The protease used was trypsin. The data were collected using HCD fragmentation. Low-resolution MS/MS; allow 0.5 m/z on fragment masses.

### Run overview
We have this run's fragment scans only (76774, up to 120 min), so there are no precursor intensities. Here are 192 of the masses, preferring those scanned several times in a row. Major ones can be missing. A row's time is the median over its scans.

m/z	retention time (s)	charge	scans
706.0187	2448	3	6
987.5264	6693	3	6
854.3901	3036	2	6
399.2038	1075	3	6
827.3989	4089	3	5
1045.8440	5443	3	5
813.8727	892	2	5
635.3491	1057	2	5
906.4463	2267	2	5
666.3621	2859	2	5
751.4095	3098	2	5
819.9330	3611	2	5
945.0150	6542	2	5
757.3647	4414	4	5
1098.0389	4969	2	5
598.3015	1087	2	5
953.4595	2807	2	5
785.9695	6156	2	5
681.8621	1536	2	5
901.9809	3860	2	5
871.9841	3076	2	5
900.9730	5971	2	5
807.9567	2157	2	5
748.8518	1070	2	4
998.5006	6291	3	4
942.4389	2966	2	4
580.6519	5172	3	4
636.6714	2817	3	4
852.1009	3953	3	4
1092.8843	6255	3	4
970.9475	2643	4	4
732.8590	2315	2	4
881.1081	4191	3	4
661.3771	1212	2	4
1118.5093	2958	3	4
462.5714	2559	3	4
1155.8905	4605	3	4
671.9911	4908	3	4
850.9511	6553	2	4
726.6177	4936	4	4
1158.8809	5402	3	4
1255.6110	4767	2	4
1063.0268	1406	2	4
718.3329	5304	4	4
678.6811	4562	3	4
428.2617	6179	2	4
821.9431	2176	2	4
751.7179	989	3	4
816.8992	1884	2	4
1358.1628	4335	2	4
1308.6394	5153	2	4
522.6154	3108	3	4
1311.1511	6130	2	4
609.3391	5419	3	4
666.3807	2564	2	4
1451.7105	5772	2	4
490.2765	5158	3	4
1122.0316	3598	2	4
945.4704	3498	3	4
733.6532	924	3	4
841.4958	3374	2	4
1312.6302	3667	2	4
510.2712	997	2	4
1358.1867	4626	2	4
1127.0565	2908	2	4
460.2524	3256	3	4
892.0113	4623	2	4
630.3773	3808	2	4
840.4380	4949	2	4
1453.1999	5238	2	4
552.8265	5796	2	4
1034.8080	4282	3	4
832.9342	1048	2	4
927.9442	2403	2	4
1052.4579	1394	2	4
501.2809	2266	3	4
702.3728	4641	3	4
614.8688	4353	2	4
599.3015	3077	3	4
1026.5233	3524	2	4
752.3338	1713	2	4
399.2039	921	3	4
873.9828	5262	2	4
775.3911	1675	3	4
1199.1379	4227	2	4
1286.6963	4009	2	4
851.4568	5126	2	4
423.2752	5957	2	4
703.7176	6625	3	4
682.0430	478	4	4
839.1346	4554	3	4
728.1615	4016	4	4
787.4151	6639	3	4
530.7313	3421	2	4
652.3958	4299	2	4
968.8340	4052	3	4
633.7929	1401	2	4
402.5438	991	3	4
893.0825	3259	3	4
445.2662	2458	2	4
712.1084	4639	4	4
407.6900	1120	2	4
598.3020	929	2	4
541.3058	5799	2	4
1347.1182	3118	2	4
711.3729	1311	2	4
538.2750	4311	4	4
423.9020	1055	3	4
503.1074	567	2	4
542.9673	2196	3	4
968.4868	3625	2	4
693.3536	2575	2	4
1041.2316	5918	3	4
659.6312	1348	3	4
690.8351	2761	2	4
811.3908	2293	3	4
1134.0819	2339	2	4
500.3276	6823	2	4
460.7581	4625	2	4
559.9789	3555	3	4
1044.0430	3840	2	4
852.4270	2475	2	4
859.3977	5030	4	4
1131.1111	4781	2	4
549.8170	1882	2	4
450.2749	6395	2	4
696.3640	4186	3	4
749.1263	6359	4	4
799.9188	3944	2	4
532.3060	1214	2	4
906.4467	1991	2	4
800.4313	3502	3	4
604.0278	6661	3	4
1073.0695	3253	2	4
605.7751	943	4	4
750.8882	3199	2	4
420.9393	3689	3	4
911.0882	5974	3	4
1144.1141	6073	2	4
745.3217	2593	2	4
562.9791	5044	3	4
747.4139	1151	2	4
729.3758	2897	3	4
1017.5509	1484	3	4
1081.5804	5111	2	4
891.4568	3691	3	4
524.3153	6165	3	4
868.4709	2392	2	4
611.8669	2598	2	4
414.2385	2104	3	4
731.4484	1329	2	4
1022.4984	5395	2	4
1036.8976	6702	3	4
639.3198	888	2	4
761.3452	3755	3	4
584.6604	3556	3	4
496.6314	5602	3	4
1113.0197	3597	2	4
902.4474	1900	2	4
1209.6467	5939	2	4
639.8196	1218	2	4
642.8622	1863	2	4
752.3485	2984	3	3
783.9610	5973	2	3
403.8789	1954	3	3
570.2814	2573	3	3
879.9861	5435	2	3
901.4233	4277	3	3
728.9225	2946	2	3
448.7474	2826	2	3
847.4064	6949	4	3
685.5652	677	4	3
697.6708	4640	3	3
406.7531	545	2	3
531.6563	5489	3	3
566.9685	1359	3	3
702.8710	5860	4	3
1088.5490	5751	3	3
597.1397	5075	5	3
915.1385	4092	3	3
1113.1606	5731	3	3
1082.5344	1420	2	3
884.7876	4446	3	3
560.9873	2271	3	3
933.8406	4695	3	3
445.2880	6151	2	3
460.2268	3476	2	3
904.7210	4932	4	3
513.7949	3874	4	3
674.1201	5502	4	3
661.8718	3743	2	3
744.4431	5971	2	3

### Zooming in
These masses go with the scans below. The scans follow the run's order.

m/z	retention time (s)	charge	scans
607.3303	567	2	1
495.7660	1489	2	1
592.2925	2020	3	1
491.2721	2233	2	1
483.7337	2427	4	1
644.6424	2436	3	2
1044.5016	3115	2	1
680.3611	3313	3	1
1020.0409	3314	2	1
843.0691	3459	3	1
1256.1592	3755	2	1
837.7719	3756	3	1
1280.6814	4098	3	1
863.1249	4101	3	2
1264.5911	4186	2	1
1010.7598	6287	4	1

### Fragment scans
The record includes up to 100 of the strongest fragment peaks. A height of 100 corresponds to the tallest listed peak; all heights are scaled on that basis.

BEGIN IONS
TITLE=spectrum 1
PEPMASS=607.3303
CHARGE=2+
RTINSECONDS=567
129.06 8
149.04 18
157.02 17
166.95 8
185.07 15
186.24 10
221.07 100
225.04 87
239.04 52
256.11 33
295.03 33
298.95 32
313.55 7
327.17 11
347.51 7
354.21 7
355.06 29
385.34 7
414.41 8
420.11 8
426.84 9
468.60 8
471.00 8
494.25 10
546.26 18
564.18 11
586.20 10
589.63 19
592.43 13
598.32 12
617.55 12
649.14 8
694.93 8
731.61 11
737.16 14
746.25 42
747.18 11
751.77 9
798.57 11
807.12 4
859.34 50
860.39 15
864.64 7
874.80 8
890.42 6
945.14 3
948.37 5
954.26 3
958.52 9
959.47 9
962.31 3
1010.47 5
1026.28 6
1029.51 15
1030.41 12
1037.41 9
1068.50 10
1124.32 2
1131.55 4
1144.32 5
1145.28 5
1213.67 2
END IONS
Shortlist:
* SPAVLEAERGGK (0.99)
Ions assigned:
ion	m/z
y1-H2O	129.06
a2	157.02
b2-H2O	166.95
b2	185.07
b3	256.11
a4	327.17
b4	355.06
y5	546.26
precursor-H2O^2+	598.32
y7	746.25
y7 iso1	747.18
y8	859.34
y8 iso1	860.39
y9	958.52
b10	1010.47
y10	1029.51
y10 iso1	1030.41

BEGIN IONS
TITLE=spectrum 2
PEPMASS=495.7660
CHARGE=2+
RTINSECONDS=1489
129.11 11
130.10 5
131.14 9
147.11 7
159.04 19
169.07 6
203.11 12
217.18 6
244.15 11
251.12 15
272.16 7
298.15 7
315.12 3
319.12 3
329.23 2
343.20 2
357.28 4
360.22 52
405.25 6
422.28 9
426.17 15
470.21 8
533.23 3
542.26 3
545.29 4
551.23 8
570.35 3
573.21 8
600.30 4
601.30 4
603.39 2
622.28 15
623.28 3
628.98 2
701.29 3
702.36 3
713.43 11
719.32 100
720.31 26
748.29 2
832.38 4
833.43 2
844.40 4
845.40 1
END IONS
Shortlist:
* SAIPAEQFK (0.99)
Ions assigned:
ion	m/z
y1-H2O	129.11
a2	131.14
y1	147.11
b2	159.04
a3	244.15
b3	272.16
y6^2+	360.22
y3-NH3	405.25
y3	422.28
y4-H2O	533.23
y4	551.23
y5	622.28
y5 iso1	623.28
y6-H2O	701.29
y6-NH3	702.36
y6	719.32
y6 iso1	720.31
y7	832.38
y7 iso1	833.43
b8	844.40
b8 iso1	845.40

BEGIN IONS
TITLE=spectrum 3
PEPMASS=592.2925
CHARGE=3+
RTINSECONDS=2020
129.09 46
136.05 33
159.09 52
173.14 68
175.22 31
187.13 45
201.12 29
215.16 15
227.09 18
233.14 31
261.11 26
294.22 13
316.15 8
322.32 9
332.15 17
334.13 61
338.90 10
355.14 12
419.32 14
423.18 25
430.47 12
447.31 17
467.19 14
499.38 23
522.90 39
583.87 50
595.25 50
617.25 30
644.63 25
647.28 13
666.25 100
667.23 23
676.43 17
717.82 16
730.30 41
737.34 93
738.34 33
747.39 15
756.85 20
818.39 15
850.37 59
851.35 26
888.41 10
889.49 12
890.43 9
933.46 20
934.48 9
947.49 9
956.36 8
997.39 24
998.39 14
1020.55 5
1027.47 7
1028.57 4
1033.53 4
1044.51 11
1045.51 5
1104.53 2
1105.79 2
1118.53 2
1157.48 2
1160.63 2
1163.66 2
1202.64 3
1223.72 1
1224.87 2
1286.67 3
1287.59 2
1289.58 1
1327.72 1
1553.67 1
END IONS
Shortlist:
* ERSDEIPEAAKEIMR at M+1 (0.90)
Ions assigned:
ion	m/z
y1	175.22
b3^2+	187.13
y5^2+	338.90
b3-H2O	355.14
y3	419.32
y9^2+	522.90
b5	617.25
y5	676.43
b6	730.30
y6	747.39
y7	818.39
y8	947.49
b8	956.36
b9	1027.47
b9 iso1	1028.57
y9	1044.51
y9 iso1	1045.51
y11	1286.67
y11 iso1	1287.59

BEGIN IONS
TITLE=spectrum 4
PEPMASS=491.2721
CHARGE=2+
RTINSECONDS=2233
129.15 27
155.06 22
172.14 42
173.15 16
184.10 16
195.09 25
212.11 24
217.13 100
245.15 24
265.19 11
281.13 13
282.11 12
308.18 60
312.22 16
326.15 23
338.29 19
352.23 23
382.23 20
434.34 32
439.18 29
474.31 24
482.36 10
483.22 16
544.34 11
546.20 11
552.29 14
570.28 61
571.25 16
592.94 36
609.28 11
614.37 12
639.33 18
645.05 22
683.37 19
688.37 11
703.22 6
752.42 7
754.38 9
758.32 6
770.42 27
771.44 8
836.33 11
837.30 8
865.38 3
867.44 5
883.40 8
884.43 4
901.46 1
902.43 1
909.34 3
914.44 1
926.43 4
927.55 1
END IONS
Shortlist:
* NPSISTHLL (0.99)
Ions assigned:
ion	m/z
a2	184.10
b2-NH3	195.09
b2	212.11
y2	245.15
b3-H2O	281.13
y3	382.23
y8^2+	434.34
precursor-H2O^2+	482.36
y4	483.22
y5-H2O	552.29
y5	570.28
y5 iso1	571.25
y6	683.37
y7-H2O	752.42
y7	770.42
y7 iso1	771.44
y8	867.44

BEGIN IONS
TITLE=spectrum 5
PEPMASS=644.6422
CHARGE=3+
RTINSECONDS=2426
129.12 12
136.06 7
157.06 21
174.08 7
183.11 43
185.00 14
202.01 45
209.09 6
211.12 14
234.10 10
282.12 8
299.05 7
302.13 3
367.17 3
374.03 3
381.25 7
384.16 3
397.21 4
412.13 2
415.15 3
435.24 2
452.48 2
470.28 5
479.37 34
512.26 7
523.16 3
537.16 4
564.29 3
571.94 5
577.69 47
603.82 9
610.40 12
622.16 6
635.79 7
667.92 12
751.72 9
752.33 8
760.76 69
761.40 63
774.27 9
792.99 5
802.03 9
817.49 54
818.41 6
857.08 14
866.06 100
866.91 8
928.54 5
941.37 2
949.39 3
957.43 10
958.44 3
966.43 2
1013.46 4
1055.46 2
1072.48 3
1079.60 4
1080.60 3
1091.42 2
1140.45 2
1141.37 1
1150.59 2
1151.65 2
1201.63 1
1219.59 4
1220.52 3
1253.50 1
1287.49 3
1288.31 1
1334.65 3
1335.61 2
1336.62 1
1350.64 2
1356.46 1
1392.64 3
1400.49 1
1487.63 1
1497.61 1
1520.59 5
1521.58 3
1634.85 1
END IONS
Shortlist:
* SNPLGEDFDYRKEFSK (0.99)
Ions assigned:
ion	m/z
y1-H2O	129.12
imm. Y	136.06
a2	174.08
b2-NH3	185.00
b2	202.01
y2	234.10
b3-NH3	282.12
b3	299.05
y3	381.25
a4	384.16
b4	412.13
b9-H2O^2+ or y7^2+	479.37
y14^3+	577.69
y9^2+	610.40
y10^2+	667.92
y12-H2O^2+	751.72
y12^2+	760.76
y13^2+	817.49
y14-H2O^2+	857.08
y14^2+	866.06
y7	957.43
y7 iso1	958.44
y8-NH3	1055.46
y8	1072.48
y9	1219.59
y9 iso1	1220.52
y10	1334.65
y10 iso1	1335.61
y12	1520.59
y12 iso1	1521.58

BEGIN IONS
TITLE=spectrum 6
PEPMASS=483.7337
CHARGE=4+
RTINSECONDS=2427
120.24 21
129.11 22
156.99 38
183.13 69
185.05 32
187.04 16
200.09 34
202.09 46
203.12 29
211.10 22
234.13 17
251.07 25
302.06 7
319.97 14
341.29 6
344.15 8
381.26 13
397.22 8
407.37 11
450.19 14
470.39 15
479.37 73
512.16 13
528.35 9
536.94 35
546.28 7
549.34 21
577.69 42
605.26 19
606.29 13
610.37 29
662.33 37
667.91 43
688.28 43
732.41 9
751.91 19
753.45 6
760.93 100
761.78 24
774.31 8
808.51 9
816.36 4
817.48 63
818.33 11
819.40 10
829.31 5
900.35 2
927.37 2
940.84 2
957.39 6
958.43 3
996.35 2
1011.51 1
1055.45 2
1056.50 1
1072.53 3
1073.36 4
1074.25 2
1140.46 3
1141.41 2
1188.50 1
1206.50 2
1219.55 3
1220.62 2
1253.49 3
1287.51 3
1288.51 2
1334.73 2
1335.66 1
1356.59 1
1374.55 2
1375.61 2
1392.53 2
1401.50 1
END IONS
The same neutral mass as scan 5, in a different charge state and at about the same time. Shared peaks include scan 5's y8, y9, y9^2+, y10, y10^2+, y12^2+, y13^2+ and y14^3+.
Shortlist:
* SNPLGEDFDYRKEFSK (0.99)
Ions assigned:
ion	m/z
imm. F	120.24
y1-H2O	129.11
b2-NH3	185.05
b2	202.09
y2	234.13
y5^2+	319.97
y3	381.26
y9^3+	407.37
y8^2+	536.94
y14^3+	577.69
y9^2+	610.37
y10^2+	667.91
y11^2+	732.41
y12-H2O^2+	751.91
y12^2+	760.93
y13-H2O^2+	808.51
y13^2+	817.48
y8	1072.53
y9	1219.55
y9 iso1	1220.62
y10	1334.73
y10 iso1	1335.66

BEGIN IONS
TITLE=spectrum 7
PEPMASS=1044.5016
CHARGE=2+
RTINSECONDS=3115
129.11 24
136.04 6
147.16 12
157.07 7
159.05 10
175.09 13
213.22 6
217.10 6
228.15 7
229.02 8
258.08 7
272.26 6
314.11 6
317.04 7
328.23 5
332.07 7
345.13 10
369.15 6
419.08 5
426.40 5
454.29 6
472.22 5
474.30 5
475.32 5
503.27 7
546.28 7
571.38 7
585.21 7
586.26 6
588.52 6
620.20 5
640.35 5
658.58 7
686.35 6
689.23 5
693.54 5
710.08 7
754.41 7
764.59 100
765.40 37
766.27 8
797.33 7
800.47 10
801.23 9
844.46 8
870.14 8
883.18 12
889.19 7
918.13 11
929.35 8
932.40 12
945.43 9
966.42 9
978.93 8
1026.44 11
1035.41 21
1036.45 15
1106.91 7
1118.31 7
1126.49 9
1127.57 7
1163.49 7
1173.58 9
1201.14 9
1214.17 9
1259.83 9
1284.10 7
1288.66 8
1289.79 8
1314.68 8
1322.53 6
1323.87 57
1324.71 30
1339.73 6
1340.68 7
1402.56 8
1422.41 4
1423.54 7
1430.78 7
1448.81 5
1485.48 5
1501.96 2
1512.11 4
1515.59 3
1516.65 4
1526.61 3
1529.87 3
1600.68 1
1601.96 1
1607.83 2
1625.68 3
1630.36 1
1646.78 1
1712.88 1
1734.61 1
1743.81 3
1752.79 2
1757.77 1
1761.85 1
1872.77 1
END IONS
Shortlist:
* KSEPMLNDTESYFNTAIK (0.99)
Ions assigned:
ion	m/z
y1-H2O	129.11
imm. Y	136.04
y1	147.16
b3-NH3	328.23
b3	345.13
y5	546.28
b6	686.35
y6	693.54
b7	800.47
precursor-H2O^2+	1035.41
y10	1173.58
y11	1288.66
y11 iso1	1289.79
y12	1402.56
y14	1646.78
y15	1743.81
b15	1757.77

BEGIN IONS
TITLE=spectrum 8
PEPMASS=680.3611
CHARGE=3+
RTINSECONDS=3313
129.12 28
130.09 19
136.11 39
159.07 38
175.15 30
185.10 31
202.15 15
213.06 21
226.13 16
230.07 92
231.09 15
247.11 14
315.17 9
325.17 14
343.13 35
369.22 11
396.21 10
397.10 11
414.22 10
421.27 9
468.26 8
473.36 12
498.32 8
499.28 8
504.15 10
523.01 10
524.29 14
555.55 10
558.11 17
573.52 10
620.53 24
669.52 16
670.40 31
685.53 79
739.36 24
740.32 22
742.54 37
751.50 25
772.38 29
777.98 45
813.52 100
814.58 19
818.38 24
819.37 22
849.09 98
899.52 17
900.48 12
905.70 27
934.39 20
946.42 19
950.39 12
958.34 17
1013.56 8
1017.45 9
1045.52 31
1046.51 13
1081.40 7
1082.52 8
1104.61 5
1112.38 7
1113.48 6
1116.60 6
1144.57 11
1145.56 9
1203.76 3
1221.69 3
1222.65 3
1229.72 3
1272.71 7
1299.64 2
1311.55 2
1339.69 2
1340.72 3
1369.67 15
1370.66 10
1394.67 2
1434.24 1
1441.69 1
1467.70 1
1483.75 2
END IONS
Shortlist:
* DNLAAANPQVVKEMQGVVR (0.99)
Ions assigned:
ion	m/z
y1	175.15
a2	202.15
b2-NH3	213.06
b2	230.07
a3	315.17
b3-H2O	325.17
b3	343.13
b4-H2O	396.21
b4-NH3	397.10
b4	414.22
b5-NH3	468.26
b7	670.40
y12^2+	685.53
a8	739.36
y13^2+	742.54
y14^2+	777.98
y15^2+	813.52
y7	818.38
y16^2+	849.09
y17^2+	905.70
y8	946.42
y9	1045.52
y9 iso1	1046.51
y10	1144.57
y10 iso1	1145.56
b12-H2O	1203.76
b12	1221.69
b12 iso1	1222.65
y11	1272.71
y12	1369.67
y12 iso1	1370.66
y13	1483.75

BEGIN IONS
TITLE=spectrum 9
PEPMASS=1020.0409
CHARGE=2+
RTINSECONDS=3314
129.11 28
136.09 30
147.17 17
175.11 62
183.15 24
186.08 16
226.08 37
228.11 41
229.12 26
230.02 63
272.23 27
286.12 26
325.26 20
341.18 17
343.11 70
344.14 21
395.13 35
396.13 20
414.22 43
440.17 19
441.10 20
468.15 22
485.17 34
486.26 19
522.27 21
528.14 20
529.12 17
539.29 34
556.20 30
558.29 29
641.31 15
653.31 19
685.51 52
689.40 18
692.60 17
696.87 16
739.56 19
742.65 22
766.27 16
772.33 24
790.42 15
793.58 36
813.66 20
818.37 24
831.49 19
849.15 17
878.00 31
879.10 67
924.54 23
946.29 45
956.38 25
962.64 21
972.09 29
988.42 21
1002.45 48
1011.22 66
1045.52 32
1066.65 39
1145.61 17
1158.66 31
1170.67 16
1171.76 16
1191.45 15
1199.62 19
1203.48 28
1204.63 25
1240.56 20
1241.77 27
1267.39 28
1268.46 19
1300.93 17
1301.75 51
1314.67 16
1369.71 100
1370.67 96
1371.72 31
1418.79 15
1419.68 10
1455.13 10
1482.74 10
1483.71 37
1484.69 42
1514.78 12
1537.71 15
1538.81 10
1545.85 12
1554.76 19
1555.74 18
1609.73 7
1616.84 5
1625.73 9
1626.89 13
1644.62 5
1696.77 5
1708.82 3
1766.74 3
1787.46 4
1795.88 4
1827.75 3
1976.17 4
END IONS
The same neutral mass as scan 8, in a different charge state and at about the same time. Shared peaks include that scan's y8, y9, y12, y12^2+, y13, y13^2+, y15^2+ and y16^2+.
Shortlist:
* DNLAAANPQVVKEMQGVVR (0.99)
Ions assigned:
ion	m/z
y1	175.11
b2	230.02
b3	343.11
b4	414.22
b5-NH3	468.15
b5	485.17
a6	528.14
b6-NH3	539.29
b6	556.20
y5	558.29
b7-NH3	653.31
y12^2+	685.51
y6	689.40
y13^2+	742.65
y15^2+	813.66
y7	818.37
y16^2+	849.15
y8	946.29
y18^2+	962.64
precursor-H2O^2+	1011.22
y9	1045.52
y12	1369.71
y12 iso1	1370.67
y13	1483.71
y13 iso1	1484.69
y14	1554.76
y14 iso1	1555.74
b15	1609.73
y15	1625.73
y16	1696.77

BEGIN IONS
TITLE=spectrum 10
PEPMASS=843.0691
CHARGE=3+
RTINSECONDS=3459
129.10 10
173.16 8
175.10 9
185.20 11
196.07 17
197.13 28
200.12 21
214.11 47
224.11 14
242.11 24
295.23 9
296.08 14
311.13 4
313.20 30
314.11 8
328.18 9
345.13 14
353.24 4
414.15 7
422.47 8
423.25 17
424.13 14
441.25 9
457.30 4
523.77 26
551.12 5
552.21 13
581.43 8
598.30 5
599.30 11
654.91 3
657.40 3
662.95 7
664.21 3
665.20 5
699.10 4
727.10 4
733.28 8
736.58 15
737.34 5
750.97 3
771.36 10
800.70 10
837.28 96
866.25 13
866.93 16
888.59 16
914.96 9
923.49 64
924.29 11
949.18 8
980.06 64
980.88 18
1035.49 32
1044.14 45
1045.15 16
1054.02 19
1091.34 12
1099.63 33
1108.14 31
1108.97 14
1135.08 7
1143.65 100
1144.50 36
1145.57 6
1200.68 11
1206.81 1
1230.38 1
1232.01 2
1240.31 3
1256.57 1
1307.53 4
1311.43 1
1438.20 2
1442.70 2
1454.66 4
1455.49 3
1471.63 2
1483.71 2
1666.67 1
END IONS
Shortlist: unassigned

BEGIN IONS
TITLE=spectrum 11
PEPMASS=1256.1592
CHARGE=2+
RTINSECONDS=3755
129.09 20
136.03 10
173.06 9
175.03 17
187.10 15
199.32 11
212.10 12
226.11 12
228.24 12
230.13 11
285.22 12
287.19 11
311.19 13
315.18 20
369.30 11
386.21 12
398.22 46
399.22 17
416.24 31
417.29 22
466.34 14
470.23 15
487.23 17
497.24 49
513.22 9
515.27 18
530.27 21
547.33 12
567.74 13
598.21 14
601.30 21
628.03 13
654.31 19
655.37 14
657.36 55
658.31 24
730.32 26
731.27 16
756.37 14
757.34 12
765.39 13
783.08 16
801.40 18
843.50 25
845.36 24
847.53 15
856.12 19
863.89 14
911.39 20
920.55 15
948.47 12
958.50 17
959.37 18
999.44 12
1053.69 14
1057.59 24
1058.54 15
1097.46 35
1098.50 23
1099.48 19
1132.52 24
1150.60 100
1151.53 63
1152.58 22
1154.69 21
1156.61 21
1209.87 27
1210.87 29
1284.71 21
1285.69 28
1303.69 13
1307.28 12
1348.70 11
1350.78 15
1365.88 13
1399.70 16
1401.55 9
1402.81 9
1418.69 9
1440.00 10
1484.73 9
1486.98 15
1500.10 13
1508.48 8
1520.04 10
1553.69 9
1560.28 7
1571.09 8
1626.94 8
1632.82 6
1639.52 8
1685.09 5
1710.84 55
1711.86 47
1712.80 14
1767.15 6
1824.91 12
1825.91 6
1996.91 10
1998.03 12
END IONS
Shortlist:
* SVQTVTGQPDVDQVVLDEAIKNR (0.99)
Ions assigned:
ion	m/z
y1	175.03
b2	187.10
a3	287.19
b3	315.18
b4-H2O	398.22
b4	416.24
a5	487.23
b5-H2O	497.24
y4-NH3	513.22
b5	515.27
y4	530.27
b6-H2O	598.21
y5	601.30
y6	730.32
y6 iso1	731.27
b8	801.40
y7	845.36
y15^2+	856.12
y17^2+	948.47
y8	958.50
y9	1057.59
y9 iso1	1058.54
y10	1156.61
y11	1284.71
y12	1399.70
b15	1553.69
y15	1710.84
y15 iso1	1711.86
y18	1996.91
y18 iso1	1998.03

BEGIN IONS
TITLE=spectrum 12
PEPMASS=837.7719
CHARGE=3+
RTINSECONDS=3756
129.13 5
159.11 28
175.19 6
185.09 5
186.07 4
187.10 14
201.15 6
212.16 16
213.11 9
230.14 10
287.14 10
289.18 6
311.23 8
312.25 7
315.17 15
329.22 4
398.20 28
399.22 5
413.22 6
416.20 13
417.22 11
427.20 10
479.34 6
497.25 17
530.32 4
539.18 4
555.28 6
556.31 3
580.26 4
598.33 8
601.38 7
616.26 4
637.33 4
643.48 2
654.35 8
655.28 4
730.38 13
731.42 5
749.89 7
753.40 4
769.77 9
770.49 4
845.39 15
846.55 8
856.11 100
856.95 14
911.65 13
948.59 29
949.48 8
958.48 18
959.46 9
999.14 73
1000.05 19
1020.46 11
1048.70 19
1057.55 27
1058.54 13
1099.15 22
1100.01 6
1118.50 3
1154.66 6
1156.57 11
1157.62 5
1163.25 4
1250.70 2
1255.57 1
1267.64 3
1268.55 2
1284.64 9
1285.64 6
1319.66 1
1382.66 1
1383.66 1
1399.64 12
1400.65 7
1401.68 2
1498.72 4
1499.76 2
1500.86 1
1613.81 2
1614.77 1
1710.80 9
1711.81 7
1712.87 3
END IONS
Same neutral mass as scan 11, in a different charge state and at about the same time. Recurring here: scan 11's y8, y9, y10, y11, y12, y15, y15^2+ and y17^2+.
Shortlist:
* SVQTVTGQPDVDQVVLDEAIKNR (0.99)
Ions assigned:
ion	m/z
a2	159.11
y1	175.19
b2	187.10
a3	287.14
y2	289.18
b3	315.17
b4-H2O	398.20
b4	416.20
y3	417.22
b5-H2O	497.25
y4	530.32
b6-H2O	598.33
y5	601.38
b6	616.26
y6	730.38
y6 iso1	731.42
y13^2+	749.89
y7	845.39
y7 iso1	846.55
y15^2+	856.11
y17^2+	948.59
y8	958.48
y8 iso1	959.46
y18^2+	999.14
y19^2+	1048.70
y9	1057.55
y9 iso1	1058.54
y20^2+	1099.15
y10	1156.57
y10 iso1	1157.62
y21^2+	1163.25
y11-NH3	1267.64
y11-NH3 iso1	1268.55
y11	1284.64
y11 iso1	1285.64
y12	1399.64
y12 iso1	1400.65
y13	1498.72
y13 iso1	1499.76
y14	1613.81
y14 iso1	1614.77
y15	1710.80
y15 iso1	1711.81

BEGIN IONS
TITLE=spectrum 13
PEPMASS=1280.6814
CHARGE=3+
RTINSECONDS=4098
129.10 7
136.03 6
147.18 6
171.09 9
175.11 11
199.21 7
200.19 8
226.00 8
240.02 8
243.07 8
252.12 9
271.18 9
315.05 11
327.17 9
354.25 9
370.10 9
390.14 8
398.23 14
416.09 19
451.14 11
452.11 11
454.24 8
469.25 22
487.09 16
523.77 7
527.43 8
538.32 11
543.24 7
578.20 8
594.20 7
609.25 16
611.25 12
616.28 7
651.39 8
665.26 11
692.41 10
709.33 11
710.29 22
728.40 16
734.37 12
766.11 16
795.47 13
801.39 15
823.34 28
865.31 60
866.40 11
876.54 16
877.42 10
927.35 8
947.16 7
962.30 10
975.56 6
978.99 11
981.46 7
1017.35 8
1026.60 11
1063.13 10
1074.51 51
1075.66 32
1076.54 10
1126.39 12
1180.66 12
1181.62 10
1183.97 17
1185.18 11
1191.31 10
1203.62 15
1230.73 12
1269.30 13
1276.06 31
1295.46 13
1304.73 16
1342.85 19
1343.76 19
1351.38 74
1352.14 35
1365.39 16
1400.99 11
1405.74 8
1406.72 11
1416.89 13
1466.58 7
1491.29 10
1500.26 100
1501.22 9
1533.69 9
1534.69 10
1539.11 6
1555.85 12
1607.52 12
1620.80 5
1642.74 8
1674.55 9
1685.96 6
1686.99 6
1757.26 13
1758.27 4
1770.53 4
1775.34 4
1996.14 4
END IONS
Shortlist:
* VVQAASATLPTVPQKPSQNFQIQTTEPTPTQVYIR at M+1 (0.20)
* VVQAASATLPTVPQKPSQN[+0.9840]FQIQTTEPTPTQVYIR (0.20)
* VVQAASATLPTVPQ[+0.9840]KPSQNFQIQTTEPTPTQVYIR (0.15)
* VVQAASATLPTVPQKPSQNFQIQ[+0.9840]TTEPTPTQVYIR (0.10)
Ions assigned (top candidate):
ion	m/z
imm. Y	136.03
a2	171.09
y1	175.11
b2	199.21
y2-NH3	271.18
b3	327.17
y6^2+	390.14
b4	398.23
b5	469.25
b6-H2O	538.32
b8-H2O	710.29
b8	728.40
y7	876.54
y7 iso1	877.42
y9	1074.51
y9 iso1	1075.66
y19^2+	1126.39
y10	1203.62
y11	1304.73
y23^2+	1351.38
y24^2+	1400.99
y12	1405.74
y26^2+	1500.26
y13	1533.69
y13 iso1	1534.69
y32^2+	1757.26

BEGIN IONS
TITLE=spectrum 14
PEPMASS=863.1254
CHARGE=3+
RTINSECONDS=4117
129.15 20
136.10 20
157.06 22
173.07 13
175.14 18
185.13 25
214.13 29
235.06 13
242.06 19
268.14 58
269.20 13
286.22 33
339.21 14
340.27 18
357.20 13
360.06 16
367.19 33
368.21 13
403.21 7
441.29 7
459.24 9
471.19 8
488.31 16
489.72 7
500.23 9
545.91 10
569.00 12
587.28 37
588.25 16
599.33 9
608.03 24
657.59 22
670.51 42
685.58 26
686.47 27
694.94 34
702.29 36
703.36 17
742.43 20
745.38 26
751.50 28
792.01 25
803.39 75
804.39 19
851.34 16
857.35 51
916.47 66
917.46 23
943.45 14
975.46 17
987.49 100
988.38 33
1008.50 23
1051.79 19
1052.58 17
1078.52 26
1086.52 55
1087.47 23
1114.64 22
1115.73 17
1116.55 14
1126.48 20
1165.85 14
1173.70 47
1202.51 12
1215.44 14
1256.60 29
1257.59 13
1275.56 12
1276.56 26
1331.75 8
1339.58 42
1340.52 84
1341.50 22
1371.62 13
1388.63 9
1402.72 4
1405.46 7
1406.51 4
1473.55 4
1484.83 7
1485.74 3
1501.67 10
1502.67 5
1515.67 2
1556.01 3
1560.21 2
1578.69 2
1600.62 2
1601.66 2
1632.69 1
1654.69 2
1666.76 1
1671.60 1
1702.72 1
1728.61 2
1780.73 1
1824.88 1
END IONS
Shortlist:
* QLDQTTQRFNVGLVAITDVQNAR (0.99)
Ions assigned:
ion	m/z
y1-H2O	157.06
y1	175.14
a2	214.13
b2	242.06
b3-H2O	339.21
b3	357.20
y3	360.06
y4-NH3	471.19
y4	488.31
y5	587.28
y5 iso1	588.25
b12^2+	694.94
y6	702.29
y6 iso1	703.36
b13-H2O^2+	742.43
b13^2+	751.50
b14-H2O^2+	792.01
y7	803.39
y7 iso1	804.39
precursor-H2O^3+	857.35
y8	916.47
y8 iso1	917.46
b17^2+ or a8	943.45
y9	987.49
y9 iso1	988.38
y10	1086.52
y10 iso1	1087.47
b20^2+	1114.64
y21^2+	1173.70
b10-NH3	1215.44
y12	1256.60
y12 iso1	1257.59
b11	1331.75
b12-NH3	1371.62
b12	1388.63
b13-NH3	1484.83
b13-NH3 iso1	1485.74
b13	1501.67
b13 iso1	1502.67
b14	1600.62
b14 iso1	1601.66

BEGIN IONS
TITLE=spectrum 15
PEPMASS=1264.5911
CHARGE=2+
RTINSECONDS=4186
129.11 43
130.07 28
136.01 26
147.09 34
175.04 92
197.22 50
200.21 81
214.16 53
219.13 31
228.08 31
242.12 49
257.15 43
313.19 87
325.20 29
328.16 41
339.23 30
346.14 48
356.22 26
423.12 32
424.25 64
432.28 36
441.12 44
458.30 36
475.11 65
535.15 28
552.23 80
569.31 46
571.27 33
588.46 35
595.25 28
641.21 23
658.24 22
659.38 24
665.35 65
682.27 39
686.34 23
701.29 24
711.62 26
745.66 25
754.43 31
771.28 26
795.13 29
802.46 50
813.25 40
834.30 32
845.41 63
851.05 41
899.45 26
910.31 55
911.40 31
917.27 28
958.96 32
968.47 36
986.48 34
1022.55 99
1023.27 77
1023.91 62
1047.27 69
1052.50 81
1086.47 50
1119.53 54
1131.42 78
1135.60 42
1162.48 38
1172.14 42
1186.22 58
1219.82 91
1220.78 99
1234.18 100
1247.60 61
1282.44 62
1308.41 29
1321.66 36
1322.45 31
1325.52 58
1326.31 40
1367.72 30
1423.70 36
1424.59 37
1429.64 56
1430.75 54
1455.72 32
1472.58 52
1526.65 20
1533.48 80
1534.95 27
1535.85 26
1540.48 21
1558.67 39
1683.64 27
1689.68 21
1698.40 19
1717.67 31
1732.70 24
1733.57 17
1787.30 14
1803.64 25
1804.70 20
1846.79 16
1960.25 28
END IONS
Shortlist:
* QLAQQLNMEFYDSDQEIEK[+43.0058]R (0.90)
Ions assigned:
ion	m/z
imm. Y	136.01
y1	175.04
a2	214.16
b2	242.12
b3	313.19
y2-H2O	328.16
y2	346.14
b4-H2O	423.12
b4	441.12
y3	475.11
b5-NH3	552.23
b5	569.31
b6	682.27
y6	845.41
a8	899.45
y9	1162.48
y10-NH3	1308.41
y10	1325.52
y11	1472.58
b14	1683.64
y13	1732.70
y13 iso1	1733.57
y14	1846.79

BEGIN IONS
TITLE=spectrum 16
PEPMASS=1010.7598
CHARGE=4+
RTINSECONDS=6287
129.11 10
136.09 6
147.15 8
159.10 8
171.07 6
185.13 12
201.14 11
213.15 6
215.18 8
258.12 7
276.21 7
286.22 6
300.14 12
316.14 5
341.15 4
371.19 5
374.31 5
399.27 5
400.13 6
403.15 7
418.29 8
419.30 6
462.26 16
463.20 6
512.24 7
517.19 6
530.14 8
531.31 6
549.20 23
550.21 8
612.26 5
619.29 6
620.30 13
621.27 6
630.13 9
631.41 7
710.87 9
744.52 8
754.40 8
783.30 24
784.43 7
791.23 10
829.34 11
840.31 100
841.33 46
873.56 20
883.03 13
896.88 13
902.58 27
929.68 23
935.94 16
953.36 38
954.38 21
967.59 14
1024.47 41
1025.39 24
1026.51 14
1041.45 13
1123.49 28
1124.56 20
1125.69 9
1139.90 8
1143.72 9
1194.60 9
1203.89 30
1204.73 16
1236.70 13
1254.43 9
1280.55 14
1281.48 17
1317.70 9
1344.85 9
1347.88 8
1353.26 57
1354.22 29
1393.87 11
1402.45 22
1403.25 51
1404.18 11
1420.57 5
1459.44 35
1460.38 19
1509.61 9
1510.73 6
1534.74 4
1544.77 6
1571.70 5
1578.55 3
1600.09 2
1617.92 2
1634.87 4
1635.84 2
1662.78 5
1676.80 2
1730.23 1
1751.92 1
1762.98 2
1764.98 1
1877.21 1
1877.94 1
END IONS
Shortlist:
* ISDNTVMTTSRDVLETLGTDKQPSDVLVALGYASWEK (0.99)
Ions assigned:
ion	m/z
y1-H2O	129.11
imm. Y	136.09
y1	147.15
imm. W	159.10
b2	201.14
y2-H2O	258.12
y2	276.21
b3	316.14
y3	462.26
y3 iso1	463.20
y4	549.20
y4 iso1	550.21
b6-H2O	612.26
y5	620.30
y5 iso1	621.27
b6	630.13
b13^2+	710.87
y6	783.30
y6 iso1	784.43
y7	840.31
y7 iso1	841.33
b25^3+	902.58
y8	953.36
y8 iso1	954.38
b18^2+	967.59
y9	1024.47
y9 iso1	1025.39
y10	1123.49
y10 iso1	1124.56
b21^2+	1139.90
b22-H2O^2+	1194.60
b22^2+	1203.89
y11	1236.70
y23^2+	1254.43
y35^3+	1280.55
y12-H2O	1317.70
b25^2+	1353.26
b26^2+ or b13-H2O	1402.45
b13	1420.57
b27^2+	1459.44
y15	1634.87
y15 iso1	1635.84
b15	1662.78
y16	1762.98

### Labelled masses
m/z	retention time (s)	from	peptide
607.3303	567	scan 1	SPAVLEAERGGK
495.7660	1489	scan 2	SAIPAEQFK
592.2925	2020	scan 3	ERSDEIPEAAKEIMR at M+1
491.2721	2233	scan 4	NPSISTHLL
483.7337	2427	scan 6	SNPLGEDFDYRKEFSK
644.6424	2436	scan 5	SNPLGEDFDYRKEFSK
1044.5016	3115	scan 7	KSEPMLNDTESYFNTAIK
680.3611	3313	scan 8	DNLAAANPQVVKEMQGVVR
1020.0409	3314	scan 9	DNLAAANPQVVKEMQGVVR
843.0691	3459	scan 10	unknown
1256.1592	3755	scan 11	SVQTVTGQPDVDQVVLDEAIKNR
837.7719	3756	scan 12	SVQTVTGQPDVDQVVLDEAIKNR
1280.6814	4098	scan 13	VVQAASATLPTVPQKPSQNFQIQTTEPTPTQVYIR at M+1 (only a guess)
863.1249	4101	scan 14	QLDQTTQRFNVGLVAITDVQNAR
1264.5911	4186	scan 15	QLAQQLNMEFYDSDQEIEK[+43.0058]R
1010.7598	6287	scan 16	ISDNTVMTTSRDVLETLGTDKQPSDVLVALGYASWEK